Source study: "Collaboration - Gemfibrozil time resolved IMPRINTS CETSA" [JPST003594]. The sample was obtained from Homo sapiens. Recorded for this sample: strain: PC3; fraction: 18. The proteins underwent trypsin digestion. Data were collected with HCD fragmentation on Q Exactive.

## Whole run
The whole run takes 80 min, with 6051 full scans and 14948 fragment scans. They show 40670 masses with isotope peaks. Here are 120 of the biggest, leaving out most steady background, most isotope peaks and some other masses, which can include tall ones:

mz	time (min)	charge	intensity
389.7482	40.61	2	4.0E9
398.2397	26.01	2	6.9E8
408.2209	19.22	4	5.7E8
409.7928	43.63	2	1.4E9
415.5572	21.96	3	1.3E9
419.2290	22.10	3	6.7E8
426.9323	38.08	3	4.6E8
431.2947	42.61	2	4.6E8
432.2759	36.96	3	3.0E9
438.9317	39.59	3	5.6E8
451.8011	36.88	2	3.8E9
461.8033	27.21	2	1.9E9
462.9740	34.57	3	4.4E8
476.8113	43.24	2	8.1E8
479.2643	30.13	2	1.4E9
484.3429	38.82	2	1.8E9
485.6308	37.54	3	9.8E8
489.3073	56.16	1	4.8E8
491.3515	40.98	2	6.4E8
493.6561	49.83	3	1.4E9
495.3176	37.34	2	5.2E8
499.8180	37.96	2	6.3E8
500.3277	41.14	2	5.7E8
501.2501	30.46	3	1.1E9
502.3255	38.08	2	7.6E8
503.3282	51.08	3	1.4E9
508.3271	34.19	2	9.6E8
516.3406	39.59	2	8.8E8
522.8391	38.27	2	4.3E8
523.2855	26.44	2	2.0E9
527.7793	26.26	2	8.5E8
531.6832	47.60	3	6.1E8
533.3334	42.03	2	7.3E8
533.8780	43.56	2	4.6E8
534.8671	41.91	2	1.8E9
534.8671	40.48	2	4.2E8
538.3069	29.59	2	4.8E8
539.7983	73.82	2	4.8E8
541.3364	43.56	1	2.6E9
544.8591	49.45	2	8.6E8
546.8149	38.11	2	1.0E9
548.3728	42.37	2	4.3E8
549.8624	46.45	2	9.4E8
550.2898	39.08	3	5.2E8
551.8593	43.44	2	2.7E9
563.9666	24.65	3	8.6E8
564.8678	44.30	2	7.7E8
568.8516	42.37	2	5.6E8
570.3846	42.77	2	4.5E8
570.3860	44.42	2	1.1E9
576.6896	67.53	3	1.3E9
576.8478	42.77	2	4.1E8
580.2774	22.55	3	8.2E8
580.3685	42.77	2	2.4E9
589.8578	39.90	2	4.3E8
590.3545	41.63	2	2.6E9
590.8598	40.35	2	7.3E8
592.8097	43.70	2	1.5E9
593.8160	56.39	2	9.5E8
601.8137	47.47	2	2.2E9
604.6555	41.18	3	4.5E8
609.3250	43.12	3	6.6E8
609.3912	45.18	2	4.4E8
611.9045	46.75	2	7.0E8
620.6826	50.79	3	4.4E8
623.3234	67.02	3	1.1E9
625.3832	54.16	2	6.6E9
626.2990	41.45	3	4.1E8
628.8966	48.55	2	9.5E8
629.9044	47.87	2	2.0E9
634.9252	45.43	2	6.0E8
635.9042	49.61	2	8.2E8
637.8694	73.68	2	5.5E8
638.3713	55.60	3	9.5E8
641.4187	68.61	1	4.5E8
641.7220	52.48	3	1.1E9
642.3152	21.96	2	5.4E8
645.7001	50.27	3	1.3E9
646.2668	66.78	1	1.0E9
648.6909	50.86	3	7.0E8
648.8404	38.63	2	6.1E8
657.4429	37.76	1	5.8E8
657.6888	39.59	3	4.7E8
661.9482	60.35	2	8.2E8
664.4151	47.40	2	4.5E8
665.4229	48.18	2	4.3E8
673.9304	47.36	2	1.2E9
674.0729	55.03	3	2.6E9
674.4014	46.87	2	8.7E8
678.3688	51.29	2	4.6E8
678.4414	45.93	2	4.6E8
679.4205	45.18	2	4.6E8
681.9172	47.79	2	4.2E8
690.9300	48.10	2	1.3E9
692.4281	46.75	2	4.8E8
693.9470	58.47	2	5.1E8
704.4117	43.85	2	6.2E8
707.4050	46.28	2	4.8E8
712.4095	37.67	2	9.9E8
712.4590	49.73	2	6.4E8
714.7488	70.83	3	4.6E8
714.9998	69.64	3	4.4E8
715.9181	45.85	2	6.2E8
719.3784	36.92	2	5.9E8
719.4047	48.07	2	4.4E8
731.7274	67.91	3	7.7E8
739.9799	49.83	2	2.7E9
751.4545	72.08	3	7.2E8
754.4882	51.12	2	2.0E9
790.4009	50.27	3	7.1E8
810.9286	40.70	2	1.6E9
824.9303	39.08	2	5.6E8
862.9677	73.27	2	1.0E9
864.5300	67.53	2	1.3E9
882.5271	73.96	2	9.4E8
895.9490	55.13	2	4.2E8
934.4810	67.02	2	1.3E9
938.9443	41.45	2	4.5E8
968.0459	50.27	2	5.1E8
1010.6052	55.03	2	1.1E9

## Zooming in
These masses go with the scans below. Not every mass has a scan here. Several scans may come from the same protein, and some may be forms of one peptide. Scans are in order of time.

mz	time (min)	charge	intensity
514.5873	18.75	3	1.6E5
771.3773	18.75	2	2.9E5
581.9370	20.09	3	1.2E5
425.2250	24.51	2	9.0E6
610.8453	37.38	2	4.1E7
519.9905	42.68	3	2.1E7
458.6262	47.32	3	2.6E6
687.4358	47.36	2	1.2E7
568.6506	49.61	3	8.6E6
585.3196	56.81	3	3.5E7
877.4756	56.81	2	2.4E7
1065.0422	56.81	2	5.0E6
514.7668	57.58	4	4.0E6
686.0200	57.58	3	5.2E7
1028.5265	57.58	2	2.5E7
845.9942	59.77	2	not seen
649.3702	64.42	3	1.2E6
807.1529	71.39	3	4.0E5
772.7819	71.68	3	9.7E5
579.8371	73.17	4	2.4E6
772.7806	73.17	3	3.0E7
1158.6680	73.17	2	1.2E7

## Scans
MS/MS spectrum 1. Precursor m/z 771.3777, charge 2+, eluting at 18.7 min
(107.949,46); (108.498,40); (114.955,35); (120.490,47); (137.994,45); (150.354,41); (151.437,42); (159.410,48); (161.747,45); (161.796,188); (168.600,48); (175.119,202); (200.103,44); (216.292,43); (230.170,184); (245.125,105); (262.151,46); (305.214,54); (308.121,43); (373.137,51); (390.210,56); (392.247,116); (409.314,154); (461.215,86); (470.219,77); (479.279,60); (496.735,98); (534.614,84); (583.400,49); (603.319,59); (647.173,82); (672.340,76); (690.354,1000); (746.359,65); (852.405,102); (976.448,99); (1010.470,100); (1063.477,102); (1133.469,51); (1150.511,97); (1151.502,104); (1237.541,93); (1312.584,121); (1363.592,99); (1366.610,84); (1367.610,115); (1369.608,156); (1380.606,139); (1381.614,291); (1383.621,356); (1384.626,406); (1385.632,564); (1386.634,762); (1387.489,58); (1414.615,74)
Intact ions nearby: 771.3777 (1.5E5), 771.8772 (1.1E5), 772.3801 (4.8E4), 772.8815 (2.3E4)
Shortlist:
* [TMTpro]-SSSGGGDSAAAGASR - 99%
Source protein: Glycine dehydrogenase (decarboxylating), mitochondrial (GLDC, P23378)
Fragment assignments:
- y(8), 690.35
- y(1), 175.12
- b(1), 392.25
- y(2)-NH3, 245.13
- b(7), 852.41
- y(13), 1063.48
- b(9), 1010.47
- y(12), 976.45
- y(14), 1150.51
- y(8)-H2O, 672.34
- b(2), 479.28
- y(7), 603.32
- y(4), 390.21
- whole tag, 305.21
- y(2), 262.15
- int. AAG, 200.10

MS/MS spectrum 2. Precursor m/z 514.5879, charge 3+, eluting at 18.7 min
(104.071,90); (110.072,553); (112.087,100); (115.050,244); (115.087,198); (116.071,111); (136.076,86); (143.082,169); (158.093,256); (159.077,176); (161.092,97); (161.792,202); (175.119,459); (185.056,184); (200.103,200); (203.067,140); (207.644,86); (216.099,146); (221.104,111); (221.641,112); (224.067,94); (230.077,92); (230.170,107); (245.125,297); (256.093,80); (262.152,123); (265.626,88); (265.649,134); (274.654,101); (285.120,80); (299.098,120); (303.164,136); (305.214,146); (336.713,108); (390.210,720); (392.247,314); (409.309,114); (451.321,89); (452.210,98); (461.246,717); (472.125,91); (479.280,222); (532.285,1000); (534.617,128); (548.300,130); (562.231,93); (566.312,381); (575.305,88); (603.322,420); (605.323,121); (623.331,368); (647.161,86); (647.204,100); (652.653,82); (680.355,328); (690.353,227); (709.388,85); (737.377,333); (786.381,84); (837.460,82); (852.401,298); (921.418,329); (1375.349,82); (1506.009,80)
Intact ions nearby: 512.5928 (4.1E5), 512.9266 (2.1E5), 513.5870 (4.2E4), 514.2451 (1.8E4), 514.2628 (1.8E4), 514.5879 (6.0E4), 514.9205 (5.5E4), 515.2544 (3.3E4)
The same neutral mass as scan 1, in a different charge state and at about the same time. Shared peaks include scan 1's b(1), b(2), b(7), y(1), y(2), y(4), y(7) and y(8).
Shortlist:
* [TMTpro]-SSSGGGDSAAAGASR - 99%
Source protein: Glycine dehydrogenase (decarboxylating), mitochondrial (GLDC, P23378)
Fragment assignments:
- y(6), 532.29
- y(4), 390.21
- y(5), 461.25
- y(1), 175.12
- y(7), 603.32
- b(3), 566.31
- b(4), 623.33
- b(6), 737.38
- b(8)-H2O, 921.42
- b(5), 680.36
- b(1), 392.25
- b(7), 852.40
- y(2)-NH3, 245.13
- y(1)-NH3, 158.09
- int. GG, 115.05
- y(8), 690.35
- b(2), 479.28
- int. AAG, 200.10
- int. AA-CO, 115.09
- int. DS-H2O, 185.06
- int. SA, 159.08
- int. AA, 143.08
- int. GAS, 216.10
- whole tag, 305.21
- int. DS, 203.07
- b(3)-H2O, 548.30
- y(2), 262.15
- b(4)-H2O, 605.32
- immonium R-NH3, 112.09
- int. GGD, 230.08

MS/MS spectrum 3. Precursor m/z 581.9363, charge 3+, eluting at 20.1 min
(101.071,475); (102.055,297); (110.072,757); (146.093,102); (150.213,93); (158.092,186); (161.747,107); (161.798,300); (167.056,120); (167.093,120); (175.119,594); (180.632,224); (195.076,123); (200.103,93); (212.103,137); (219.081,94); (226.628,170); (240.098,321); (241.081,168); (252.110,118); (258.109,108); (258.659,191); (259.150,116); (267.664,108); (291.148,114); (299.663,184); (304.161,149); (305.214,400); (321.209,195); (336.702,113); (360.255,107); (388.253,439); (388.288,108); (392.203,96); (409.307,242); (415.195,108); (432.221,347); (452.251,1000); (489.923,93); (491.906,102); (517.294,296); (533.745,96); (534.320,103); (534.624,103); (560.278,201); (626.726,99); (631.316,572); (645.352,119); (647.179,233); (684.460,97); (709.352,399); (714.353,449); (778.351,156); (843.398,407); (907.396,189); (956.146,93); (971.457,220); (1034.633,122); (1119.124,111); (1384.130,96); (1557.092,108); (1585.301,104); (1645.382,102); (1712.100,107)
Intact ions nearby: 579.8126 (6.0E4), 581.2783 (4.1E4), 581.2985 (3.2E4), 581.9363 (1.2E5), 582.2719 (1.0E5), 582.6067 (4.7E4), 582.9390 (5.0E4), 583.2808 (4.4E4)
Shortlist:
* [TMTpro]-M[Oxidation]EQQEM[Oxidation]AQQER - 99%
Source protein: Ribosomal RNA processing protein 36 homolog (RRP36, Q96EU6)
Fragment assignments:
- b(1), 452.25
- y(1), 175.12
- y(5), 631.32
- immonium Q, 101.07
- y(6)-CH4SO, 714.35
- y(7)-CH4SO, 843.40
- whole tag, 305.21
- b(3), 709.35
- y(3), 432.22
- immonium E, 102.06
- b(2)-CH4SO, 517.29
- y(8)-CH4SO, 971.46
- y(4), 560.28
- y(7), 907.40
- y(1)-NH3, 158.09
- y(6), 778.35
- y(2), 304.16
- b(3)-CH4SO, 645.35
- y(3)-NH3, 415.20

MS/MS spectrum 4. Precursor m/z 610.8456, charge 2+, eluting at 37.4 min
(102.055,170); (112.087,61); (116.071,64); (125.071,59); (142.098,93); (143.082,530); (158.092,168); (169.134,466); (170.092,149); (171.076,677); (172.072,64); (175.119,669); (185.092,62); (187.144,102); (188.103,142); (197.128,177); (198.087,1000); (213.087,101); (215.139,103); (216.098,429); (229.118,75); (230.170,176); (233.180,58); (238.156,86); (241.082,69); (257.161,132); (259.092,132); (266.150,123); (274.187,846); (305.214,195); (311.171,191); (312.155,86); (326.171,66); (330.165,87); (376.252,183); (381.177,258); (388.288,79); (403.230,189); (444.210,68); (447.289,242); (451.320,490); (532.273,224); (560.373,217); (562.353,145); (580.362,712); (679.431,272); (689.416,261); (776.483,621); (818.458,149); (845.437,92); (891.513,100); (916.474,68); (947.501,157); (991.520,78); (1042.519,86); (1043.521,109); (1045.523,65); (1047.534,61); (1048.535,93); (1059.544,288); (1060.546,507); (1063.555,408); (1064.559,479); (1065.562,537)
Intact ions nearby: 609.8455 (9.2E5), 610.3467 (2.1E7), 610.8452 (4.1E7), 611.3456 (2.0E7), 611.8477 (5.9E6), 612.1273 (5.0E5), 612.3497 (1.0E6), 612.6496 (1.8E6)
Shortlist:
* [TMTpro]-AALEEEVR - 98%
Source protein: Signal-induced proliferation-associated protein 1 (SIPA1, Q96FS4)
Fragment assignments:
- y(2), 274.19
- y(1), 175.12
- b(4), 689.42
- b(2), 447.29
- y(4), 532.27
- b(3), 560.37
- whole tag, 305.21
- y(3), 403.23
- b(1), 376.25
- immonium E, 102.06
- y(1)-NH3, 158.09
- b(6), 947.50
- b(5), 818.46
- y(2)-NH3, 257.16
- y(7), 845.44
- immonium R-NH3, 112.09

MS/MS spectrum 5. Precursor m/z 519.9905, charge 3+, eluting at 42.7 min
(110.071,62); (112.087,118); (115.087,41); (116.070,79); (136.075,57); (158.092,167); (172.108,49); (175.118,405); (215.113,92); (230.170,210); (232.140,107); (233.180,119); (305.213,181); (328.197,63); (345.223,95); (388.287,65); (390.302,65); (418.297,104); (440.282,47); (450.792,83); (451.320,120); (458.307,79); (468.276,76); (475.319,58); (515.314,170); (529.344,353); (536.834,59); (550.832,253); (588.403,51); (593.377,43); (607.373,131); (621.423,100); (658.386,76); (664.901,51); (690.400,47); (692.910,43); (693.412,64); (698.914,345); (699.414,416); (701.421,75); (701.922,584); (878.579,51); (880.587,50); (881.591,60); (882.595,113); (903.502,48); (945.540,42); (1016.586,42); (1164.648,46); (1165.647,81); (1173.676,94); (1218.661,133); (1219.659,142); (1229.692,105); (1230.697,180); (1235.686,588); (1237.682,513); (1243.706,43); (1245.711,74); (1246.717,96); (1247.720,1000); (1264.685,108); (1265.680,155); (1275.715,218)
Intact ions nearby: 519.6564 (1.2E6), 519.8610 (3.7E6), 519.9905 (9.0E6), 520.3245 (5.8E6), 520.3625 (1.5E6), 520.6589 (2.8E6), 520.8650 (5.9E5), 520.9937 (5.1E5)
Shortlist:
* [TMTpro]-YK[TMTpro]EALLGR - 99%
Source protein: Rho GDP-dissociation inhibitor 1 (ARHGDIA, P52565)
Fragment assignments:
- y(1), 175.12
- y(5), 529.34
- b(4)(2+), 550.83
- whole tag, 305.21
- b(3)(2+), 515.31
- y(1)-NH3, 158.09
- b(5)(2+), 607.37
- immonium R-NH3, 112.09
- y(2), 232.14
- y(3), 345.22
- y(2)-NH3, 215.11
- b(2)(2+), 450.79
- y(4), 458.31
- b(1), 468.28
- y(6), 658.39
- y(3)-NH3, 328.20
- immonium Y, 136.08
- a(1), 440.28

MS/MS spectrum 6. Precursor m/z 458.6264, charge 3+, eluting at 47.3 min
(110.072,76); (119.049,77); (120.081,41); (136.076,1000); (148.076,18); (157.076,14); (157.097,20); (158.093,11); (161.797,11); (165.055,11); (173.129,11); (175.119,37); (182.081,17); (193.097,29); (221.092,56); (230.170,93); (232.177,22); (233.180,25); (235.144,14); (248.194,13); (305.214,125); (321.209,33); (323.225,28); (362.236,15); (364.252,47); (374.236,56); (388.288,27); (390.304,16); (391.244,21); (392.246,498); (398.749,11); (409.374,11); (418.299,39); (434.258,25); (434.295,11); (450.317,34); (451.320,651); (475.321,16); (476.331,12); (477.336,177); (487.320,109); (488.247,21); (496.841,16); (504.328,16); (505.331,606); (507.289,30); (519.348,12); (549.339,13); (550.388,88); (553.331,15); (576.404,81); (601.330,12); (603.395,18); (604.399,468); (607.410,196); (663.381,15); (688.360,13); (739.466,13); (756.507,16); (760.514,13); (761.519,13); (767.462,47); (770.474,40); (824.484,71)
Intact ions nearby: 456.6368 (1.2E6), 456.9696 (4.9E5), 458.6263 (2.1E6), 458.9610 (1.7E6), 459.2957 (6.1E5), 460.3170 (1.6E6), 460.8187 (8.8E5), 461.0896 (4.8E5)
Shortlist:
* [TMTpro]-SIVYGVK[TMTpro] - 99%
Source protein: Shiftless antiviral inhibitor of ribosomal frameshifting protein (SHFL, Q9NUL5)
Fragment assignments:
- immonium Y, 136.08
- y(1), 451.32
- b(2), 505.33
- b(1), 392.25
- b(3), 604.40
- y(3), 607.41
- a(2), 477.34
- whole tag, 305.21
- b(2)-H2O, 487.32
- y(2), 550.39
- a(3), 576.40
- b(5), 824.48
- int. YG, 221.09
- a(1), 364.25
- b(4), 767.46
- y(4), 770.47
- int. YG-CO, 193.10
- int. GV, 157.10
- a(4), 739.47
- y(1)-NH3, 434.30

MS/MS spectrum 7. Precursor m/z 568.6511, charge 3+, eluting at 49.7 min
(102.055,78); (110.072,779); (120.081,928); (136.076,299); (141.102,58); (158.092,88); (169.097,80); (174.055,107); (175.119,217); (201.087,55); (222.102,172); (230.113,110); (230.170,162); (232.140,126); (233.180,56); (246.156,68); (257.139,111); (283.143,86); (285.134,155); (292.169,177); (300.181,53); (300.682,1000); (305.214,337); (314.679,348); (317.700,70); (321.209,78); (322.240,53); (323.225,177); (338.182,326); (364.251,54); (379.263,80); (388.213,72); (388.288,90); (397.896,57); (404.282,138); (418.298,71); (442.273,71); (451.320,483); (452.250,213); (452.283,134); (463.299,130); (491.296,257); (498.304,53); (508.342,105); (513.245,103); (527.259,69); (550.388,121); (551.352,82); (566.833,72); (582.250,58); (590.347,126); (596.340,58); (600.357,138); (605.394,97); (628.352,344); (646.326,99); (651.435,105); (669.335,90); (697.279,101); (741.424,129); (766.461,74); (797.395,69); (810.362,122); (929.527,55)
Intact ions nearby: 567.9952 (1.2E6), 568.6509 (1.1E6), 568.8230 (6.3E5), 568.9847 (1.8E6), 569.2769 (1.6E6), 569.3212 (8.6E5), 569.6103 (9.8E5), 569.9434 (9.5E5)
Shortlist:
* [TMTpro]-WHFYDTVK[TMTpro] - 99%
Source protein: Succinate dehydrogenase [ubiquinone] flavoprotein subunit, mitochondrial (SDHA, P31040)
Fragment assignments:
- immonium F, 120.08
- immonium H, 110.07
- y(1), 451.32
- b(2)(2+), 314.68
- b(2), 628.35
- whole tag, 305.21
- immonium Y, 136.08
- b(1), 491.30
- int. HF, 285.13
- a(2), 600.36
- a(1), 463.30
- y(2), 550.39
- int. HF-CO, 257.14
- y(3), 651.44
- y(4), 766.46
- b(3)(2+), 388.21
- b(5)(2+), 527.26
- y(5), 929.53

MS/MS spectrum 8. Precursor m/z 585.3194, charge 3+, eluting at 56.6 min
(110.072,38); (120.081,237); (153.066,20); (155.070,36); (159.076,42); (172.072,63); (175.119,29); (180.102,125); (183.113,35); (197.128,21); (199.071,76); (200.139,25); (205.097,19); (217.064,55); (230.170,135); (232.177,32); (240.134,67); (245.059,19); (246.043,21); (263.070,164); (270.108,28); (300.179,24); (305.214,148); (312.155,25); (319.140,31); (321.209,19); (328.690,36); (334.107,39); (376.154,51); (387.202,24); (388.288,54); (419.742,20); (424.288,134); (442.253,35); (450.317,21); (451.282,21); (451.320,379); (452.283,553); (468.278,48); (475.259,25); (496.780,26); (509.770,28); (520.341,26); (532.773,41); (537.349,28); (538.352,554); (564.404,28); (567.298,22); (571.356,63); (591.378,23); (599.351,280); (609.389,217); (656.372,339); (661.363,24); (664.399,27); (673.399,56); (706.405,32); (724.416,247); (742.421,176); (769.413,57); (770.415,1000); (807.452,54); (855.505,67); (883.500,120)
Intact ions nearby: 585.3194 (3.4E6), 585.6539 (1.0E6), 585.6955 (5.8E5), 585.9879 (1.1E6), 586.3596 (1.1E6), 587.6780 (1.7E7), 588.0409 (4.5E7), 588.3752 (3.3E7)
Shortlist:
* [TMTpro]-FFGNLM[Oxidation]DASK[TMTpro] - 99%
Source protein: Phosphoglucomutase-1 (PGM1, P36871)
Fragment assignments:
- b(4), 770.42
- y(2), 538.35
- b(1), 452.28
- y(1), 451.32
- b(3), 656.37
- b(2), 599.35
- y(4), 724.42
- immonium F, 120.08
- y(3), 609.39
- a(4), 742.42
- int. M[Oxidation]D, 263.07
- whole tag, 305.21
- a(1), 424.29
- b(5), 883.50
- a(5), 855.51
- int. GN, 172.07
- a(2), 571.36
- y(5)-CH4SO, 807.45
- int. LM[Oxidation]D, 376.15
- int. AS, 159.08
- int. M[Oxidation]DA, 334.11
- y(4)-H2O, 706.41
- int. FGN, 319.14
- y(2)-H2O, 520.34
- y(3)-H2O, 591.38
- int. FG, 205.10

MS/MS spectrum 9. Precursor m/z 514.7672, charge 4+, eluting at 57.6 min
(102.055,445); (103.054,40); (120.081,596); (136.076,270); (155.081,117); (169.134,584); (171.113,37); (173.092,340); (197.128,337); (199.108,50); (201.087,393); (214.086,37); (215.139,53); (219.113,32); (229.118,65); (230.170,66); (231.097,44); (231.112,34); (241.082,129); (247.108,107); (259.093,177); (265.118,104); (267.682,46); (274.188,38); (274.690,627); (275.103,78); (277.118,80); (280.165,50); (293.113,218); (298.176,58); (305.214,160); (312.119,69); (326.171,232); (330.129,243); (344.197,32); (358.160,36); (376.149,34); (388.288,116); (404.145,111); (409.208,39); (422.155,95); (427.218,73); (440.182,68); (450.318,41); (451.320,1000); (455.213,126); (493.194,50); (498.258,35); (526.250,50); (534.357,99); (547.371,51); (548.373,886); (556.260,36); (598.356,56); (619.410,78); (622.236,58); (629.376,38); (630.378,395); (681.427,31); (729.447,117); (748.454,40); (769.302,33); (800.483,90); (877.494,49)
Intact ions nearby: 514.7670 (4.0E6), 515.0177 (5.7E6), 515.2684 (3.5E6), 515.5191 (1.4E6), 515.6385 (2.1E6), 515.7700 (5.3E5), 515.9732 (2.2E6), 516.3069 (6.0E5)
Shortlist:
* AEEYEFLTPVEEAPK[TMTpro] - 99%
Source protein: Rho GDP-dissociation inhibitor 1 (ARHGDIA, P52565)
Fragment assignments:
- y(1), 451.32
- y(2), 548.37
- y(2)(2+), 274.69
- immonium F, 120.08
- int. PV-CO, 169.13
- immonium E, 102.06
- b(2), 201.09
- a(2), 173.09
- int. PV, 197.13
- immonium Y, 136.08
- b(3), 330.13
- int. PVE, 326.17
- int. EY, 293.11
- int. EE, 259.09
- whole tag, 305.21
- int. EE-H2O, 241.08
- int. PVEE, 455.21
- int. EEY-H2O, 404.15
- int. EY-CO, 265.12
- int. EEY, 422.16
- int. EF, 277.12
- int. EY-H2O, 275.10
- y(3), 619.41
- int. TPVE, 427.22
- b(3)-H2O, 312.12
- int. YEF, 440.18
- int. VE, 229.12
- int. TPV, 298.18
- b(5), 622.24
- int. LT, 215.14
- b(4), 493.19
- int. TP, 199.11
- int. TPV-H2O, 280.17
- int. PVEEA, 526.25
- y(5), 877.49
- int. EE-CO, 231.10
- y(4), 748.45
- int. TP-CO, 171.11
- int. VEE, 358.16
- b(6), 769.30

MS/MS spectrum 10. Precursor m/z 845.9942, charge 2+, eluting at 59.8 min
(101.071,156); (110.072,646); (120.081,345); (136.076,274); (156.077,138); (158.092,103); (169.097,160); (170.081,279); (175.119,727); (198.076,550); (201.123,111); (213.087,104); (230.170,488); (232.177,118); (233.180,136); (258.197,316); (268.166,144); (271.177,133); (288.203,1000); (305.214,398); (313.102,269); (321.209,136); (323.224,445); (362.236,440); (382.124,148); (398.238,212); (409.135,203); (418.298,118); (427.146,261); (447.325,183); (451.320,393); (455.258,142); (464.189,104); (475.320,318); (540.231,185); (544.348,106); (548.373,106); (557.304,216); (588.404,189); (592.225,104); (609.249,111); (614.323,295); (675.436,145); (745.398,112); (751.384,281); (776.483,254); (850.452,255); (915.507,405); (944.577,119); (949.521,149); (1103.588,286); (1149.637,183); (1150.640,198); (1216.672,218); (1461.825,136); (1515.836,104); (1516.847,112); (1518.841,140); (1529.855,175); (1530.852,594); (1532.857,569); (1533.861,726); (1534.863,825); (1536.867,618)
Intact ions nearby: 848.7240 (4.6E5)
Shortlist:
* [TMTpro]-GILSTPAVSC[Carbamidomethyl]IIR - 99%
Source protein: Phosphoglucomutase-1 (PGM1, P36871) (or a close relative)
Fragment assignments:
- y(2), 288.20
- y(1), 175.12
- b(1), 362.24
- y(8), 915.51
- whole tag, 305.21
- b(2), 475.32
- y(10), 1103.59
- b(5), 776.48
- y(11), 1216.67
- b(3), 588.40
- a(2), 447.33
- b(4), 675.44
- int. PAV, 268.17
- y(2)-NH3, 271.18
- b(7), 944.58
- y(1)-NH3, 158.09

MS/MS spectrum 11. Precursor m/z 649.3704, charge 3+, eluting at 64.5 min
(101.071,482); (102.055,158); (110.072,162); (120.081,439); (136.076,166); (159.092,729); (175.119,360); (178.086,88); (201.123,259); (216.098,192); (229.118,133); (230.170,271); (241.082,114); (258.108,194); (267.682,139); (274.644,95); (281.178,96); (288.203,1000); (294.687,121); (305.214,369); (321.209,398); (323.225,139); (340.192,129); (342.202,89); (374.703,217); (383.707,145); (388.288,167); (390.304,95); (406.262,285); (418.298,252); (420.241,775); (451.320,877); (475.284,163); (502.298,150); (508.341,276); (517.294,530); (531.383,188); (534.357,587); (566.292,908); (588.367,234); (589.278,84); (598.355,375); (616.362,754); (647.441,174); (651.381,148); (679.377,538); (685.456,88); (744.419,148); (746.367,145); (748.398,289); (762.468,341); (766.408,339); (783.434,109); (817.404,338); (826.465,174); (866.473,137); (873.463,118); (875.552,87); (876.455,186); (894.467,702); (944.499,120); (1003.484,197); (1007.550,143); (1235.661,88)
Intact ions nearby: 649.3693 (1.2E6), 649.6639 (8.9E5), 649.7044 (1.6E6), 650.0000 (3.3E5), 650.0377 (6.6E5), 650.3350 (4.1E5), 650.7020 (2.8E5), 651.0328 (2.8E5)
Shortlist:
* [TMTpro]-TC[Carbamidomethyl]LSQLLDIM[Oxidation]K[TMTpro] - 99%
Source protein: Cyclin-H (CCNH, P51946)
Fragment assignments:
- b(2), 566.29
- y(1), 451.32
- b(5), 894.47
- y(2)-CH4SO, 534.36
- b(3), 679.38
- immonium Q, 101.07
- y(2), 598.36
- whole tag, 305.21
- y(4)-CH4SO, 762.47
- b(4), 766.41
- b(4)-H2O, 748.40
- b(1), 406.26
- b(5)-H2O, 876.46
- y(3)-CH4SO, 647.44
- y(4), 826.47
- a(3), 651.38
- b(6), 1007.55
- a(5), 866.47
- int. LLD, 342.20
- b(8), 1235.66
- y(5)-CH4SO, 875.55

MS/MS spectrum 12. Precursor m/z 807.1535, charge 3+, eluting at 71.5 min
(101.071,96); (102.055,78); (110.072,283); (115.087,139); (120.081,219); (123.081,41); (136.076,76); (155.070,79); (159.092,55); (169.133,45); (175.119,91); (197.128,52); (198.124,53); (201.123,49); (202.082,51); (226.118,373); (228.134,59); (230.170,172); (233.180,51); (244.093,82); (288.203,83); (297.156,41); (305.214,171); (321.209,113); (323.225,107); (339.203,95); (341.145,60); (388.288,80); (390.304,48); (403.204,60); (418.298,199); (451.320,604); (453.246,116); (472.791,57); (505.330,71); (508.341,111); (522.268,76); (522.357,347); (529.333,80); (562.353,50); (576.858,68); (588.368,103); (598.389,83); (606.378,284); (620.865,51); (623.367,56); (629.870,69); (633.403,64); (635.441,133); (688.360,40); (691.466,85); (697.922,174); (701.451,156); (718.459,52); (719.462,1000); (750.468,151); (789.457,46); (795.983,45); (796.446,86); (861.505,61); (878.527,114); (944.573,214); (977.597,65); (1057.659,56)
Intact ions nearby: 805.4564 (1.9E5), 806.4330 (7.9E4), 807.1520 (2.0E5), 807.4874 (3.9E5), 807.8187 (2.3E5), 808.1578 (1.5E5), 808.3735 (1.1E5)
Shortlist:
* [TMTpro]-ISTLPQLNSALVQDLAK[TMTpro] - 99%
Source protein: G2/mitotic-specific cyclin-B1 (CCNB1, P14635)
Fragment assignments:
- b(4), 719.46
- y(1), 451.32
- int. PQ, 226.12
- y(2), 522.36
- b(3), 606.38
- b(6), 944.57
- b(1), 418.30
- whole tag, 305.21
- b(4)-H2O, 701.45
- y(4), 750.47
- y(3), 635.44
- int. PQLN, 453.25
- y(5), 878.53
- b(3)-H2O, 588.37
- immonium Q, 101.07
- int. LPQ, 339.20
- a(4), 691.47
- int. QD, 244.09
- b(2), 505.33
- y(6), 977.60
- y(5)-NH3, 861.51
- int. LN, 228.13
- b(7), 1057.66
- int. PQ-CO, 198.12
- int. NS, 202.08
- a(1), 390.30

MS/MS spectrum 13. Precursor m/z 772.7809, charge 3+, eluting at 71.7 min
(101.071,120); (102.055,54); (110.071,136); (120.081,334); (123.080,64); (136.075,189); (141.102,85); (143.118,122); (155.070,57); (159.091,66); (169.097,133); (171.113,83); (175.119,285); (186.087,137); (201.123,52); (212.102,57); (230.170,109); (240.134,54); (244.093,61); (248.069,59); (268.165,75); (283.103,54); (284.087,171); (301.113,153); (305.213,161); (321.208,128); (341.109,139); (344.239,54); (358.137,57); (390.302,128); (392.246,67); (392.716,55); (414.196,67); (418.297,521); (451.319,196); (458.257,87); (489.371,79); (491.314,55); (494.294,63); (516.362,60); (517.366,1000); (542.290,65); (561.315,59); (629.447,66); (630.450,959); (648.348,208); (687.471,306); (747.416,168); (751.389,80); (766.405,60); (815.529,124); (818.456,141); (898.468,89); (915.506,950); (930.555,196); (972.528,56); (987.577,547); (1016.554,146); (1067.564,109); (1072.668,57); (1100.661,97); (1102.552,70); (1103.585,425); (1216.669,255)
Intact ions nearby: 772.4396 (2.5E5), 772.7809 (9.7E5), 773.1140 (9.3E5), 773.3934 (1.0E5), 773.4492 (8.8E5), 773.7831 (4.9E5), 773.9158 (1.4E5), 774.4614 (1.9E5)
Against scan 10, the neutral mass is about 625.35 Da heavier. Recurring here: that scan's y(1), y(8), y(10) and y(11). Shifted by that mass: that scan's b(1) to 987.58 (b(7) here), b(2) to 1100.66 (b(8) here).
Shortlist:
* [TMTpro]-LVIGQN[Deamidated]GILSTPAVSC[Carbamidomethyl]IIR - 99%
Source protein: Phosphoglucomutase-1 (PGM1, P36871)
Fragment assignments:
- b(2), 517.37
- b(3), 630.45
- y(8), 915.51
- b(7), 987.58
- b(1), 418.30
- y(10), 1103.59
- b(4), 687.47
- y(1), 175.12
- y(11), 1216.67
- y(5), 648.35
- b(6), 930.56
- y(6), 747.42
- whole tag, 305.21
- int. GQN[Deamidated], 301.11
- y(9), 1016.55
- y(7), 818.46
- int. GQ, 186.09
- int. PA, 169.10
- a(1), 390.30
- b(5), 815.53
- int. IG-CO, 143.12
- immonium Q, 101.07
- b(8), 1100.66
- y(8)(2+), 458.26
- int. PA-CO, 141.10
- int. IG, 171.11
- a(2), 489.37
- int. PAV, 268.17
- int. IGQN[Deamidated], 414.20
- int. QN[Deamidated], 244.09
- y(4), 561.32
- int. SC[Carbamidomethyl], 248.07
- a(8), 1072.67
- int. GQN[Deamidated]G, 358.14
- int. LS, 201.12

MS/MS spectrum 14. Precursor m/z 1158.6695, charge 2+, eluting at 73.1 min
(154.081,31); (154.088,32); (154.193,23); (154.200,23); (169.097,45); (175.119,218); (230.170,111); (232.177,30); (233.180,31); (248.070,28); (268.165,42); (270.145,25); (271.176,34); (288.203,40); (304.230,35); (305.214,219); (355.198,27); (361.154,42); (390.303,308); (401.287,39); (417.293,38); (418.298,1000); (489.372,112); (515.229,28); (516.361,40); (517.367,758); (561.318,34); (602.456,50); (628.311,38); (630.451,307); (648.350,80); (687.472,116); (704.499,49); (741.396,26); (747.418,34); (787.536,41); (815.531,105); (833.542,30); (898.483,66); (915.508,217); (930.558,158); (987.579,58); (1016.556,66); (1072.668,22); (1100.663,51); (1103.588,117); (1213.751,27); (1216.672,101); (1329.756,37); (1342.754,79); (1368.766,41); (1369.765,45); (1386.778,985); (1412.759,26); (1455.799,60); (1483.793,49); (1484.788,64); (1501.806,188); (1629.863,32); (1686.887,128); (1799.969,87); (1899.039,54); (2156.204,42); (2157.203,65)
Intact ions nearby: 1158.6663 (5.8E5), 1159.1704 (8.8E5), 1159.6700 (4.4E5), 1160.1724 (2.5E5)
The same neutral mass as scan 13, in a different charge state. The peaks in common include that scan's y(1), y(4), y(5), y(6), y(8), y(9), y(10) and y(11).
Shortlist:
* [TMTpro]-LVIGQN[Deamidated]GILSTPAVSC[Carbamidomethyl]IIR - 99%
Source protein: Phosphoglucomutase-1 (PGM1, P36871)
Fragment assignments:
- b(1), 418.30
- y(13), 1386.78
- b(2), 517.37
- a(1), 390.30
- b(3), 630.45
- whole tag, 305.21
- y(1), 175.12
- y(8), 915.51
- y(14), 1501.81
- b(6), 930.56
- y(16), 1686.89
- y(10), 1103.59
- b(4), 687.47
- a(2), 489.37
- b(5), 815.53
- y(11), 1216.67
- y(17), 1799.97
- y(5), 648.35
- y(8)-NH3, 898.48
- y(9), 1016.56
- y(14)-NH3, 1484.79
- b(7), 987.58
- y(18), 1899.04
- b(8), 1100.66
- a(3), 602.46
- y(14)-H2O, 1483.79
- y(13)-H2O isotope, 1369.77
- int. PA, 169.10
- int. PAV, 268.17
- int. SC[Carbamidomethyl]I, 361.15
- y(13)-H2O, 1368.77
- a(5), 787.54
- y(2), 288.20
- y(3), 401.29
- int. PAVSC[Carbamidomethyl]I, 628.31
- y(12), 1329.76
- y(4), 561.32
- y(2)-NH3, 271.18
- y(6), 747.42
- y(15), 1629.86
- int. SC[Carbamidomethyl], 248.07
- int. PAVSC[Carbamidomethyl], 515.23
- b(9), 1213.75
- int. PAVS, 355.20
- int. TPA, 270.15
- a(8), 1072.67

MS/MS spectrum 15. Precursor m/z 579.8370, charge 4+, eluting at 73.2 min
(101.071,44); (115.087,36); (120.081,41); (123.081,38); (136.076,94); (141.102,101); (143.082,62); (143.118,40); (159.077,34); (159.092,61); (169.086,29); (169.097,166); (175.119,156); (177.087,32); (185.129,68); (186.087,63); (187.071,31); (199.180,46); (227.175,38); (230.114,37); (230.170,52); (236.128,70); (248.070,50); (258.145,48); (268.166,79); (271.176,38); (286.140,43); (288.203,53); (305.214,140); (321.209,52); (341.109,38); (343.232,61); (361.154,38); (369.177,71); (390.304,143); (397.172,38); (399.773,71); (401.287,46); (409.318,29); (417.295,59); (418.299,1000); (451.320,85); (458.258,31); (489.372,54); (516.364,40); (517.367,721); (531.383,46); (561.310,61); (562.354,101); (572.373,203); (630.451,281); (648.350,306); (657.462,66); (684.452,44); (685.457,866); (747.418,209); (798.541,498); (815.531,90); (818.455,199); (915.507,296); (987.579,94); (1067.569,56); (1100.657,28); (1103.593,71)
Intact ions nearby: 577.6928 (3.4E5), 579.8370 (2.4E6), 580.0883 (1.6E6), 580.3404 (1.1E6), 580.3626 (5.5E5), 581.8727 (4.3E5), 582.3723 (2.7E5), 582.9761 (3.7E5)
Same neutral mass as scan 13, in a different charge state. Shared peaks include scan 13's b(8), y(1), y(5), y(6), y(7), y(8), y(8)(2+) and y(10).
Shortlist:
* [TMTpro]-LVIGQN[Deamidated]GILSTPAVSC[Carbamidomethyl]IIR - 98%
Source protein: Phosphoglucomutase-1 (PGM1, P36871)
Fragment assignments:
- b(1), 418.30
- b(2), 517.37
- y(5), 648.35
- y(8), 915.51
- b(3), 630.45
- y(6), 747.42
- y(7), 818.46
- int. PA, 169.10
- y(1), 175.12
- a(1), 390.30
- whole tag, 305.21
- int. PA-CO, 141.10
- b(7), 987.58
- b(5), 815.53
- int. PAV, 268.17
- y(10), 1103.59
- int. GQ, 186.09
- a(2), 489.37
- y(2), 288.20
- int. SC[Carbamidomethyl], 248.07
- int. AVS, 258.15
- y(3), 401.29
- int. IL-CO, 199.18
- immonium Q, 101.07
- int. N[Deamidated]GI, 286.14
- int. IL, 227.18
- y(2)-NH3, 271.18
- int. SC[Carbamidomethyl]I, 361.15
- y(8)(2+), 458.26
- b(8), 1100.66

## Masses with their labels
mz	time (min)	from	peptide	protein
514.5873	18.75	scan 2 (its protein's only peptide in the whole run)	[TMTpro]-SSSGGGDSAAAGASR	GLDC (rests on one peptide)
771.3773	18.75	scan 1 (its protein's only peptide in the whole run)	[TMTpro]-SSSGGGDSAAAGASR	GLDC (rests on one peptide)
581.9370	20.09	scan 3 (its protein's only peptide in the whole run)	[TMTpro]-M[Oxidation]EQQEM[Oxidation]AQQER	RRP36 (rests on one peptide)
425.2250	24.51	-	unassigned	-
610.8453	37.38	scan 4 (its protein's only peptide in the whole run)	[TMTpro]-AALEEEVR	SIPA1 (rests on one peptide)
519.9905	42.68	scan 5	[TMTpro]-YK[TMTpro]EALLGR	ARHGDIA
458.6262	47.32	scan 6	[TMTpro]-SIVYGVK[TMTpro]	SHFL
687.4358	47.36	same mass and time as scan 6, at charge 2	[TMTpro]-SIVYGVK[TMTpro]	SHFL
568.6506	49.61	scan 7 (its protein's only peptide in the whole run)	[TMTpro]-WHFYDTVK[TMTpro]	SDHA (rests on one peptide)
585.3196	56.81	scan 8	[TMTpro]-FFGNLM[Oxidation]DASK[TMTpro]	PGM1
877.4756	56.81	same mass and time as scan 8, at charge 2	[TMTpro]-FFGNLM[Oxidation]DASK[TMTpro]	PGM1
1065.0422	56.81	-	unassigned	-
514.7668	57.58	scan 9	AEEYEFLTPVEEAPK[TMTpro]	ARHGDIA
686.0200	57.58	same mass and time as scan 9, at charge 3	AEEYEFLTPVEEAPK[TMTpro]	ARHGDIA
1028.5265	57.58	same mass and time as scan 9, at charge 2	AEEYEFLTPVEEAPK[TMTpro]	ARHGDIA
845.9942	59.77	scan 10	[TMTpro]-GILSTPAVSC[Carbamidomethyl]IIR	PGM1 (or a close relative)
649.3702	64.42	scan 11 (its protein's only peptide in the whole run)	[TMTpro]-TC[Carbamidomethyl]LSQLLDIM[Oxidation]K[TMTpro]	CCNH (rests on one peptide)
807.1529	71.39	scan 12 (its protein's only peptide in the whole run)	[TMTpro]-ISTLPQLNSALVQDLAK[TMTpro]	CCNB1 (rests on one peptide)
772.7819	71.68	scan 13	[TMTpro]-LVIGQN[Deamidated]GILSTPAVSC[Carbamidomethyl]IIR	PGM1
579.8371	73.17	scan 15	[TMTpro]-LVIGQN[Deamidated]GILSTPAVSC[Carbamidomethyl]IIR	PGM1
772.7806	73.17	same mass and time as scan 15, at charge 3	[TMTpro]-LVIGQN[Deamidated]GILSTPAVSC[Carbamidomethyl]IIR	PGM1
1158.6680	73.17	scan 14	[TMTpro]-LVIGQN[Deamidated]GILSTPAVSC[Carbamidomethyl]IIR	PGM1

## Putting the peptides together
- Scans 5 and 9: 2 peptides of Rho GDP-dissociation inhibitor 1 (ARHGDIA, P52565). These scans cover residues 51-58 and 153-167 of its 204 residues.
- Scans 8, 10, 13, 14 and 15: 3 peptides of Phosphoglucomutase-1 (PGM1, P36871). These scans cover residues 86-104 and 361-370 of its 562 residues. 1 of the peptides could also come from a close relative.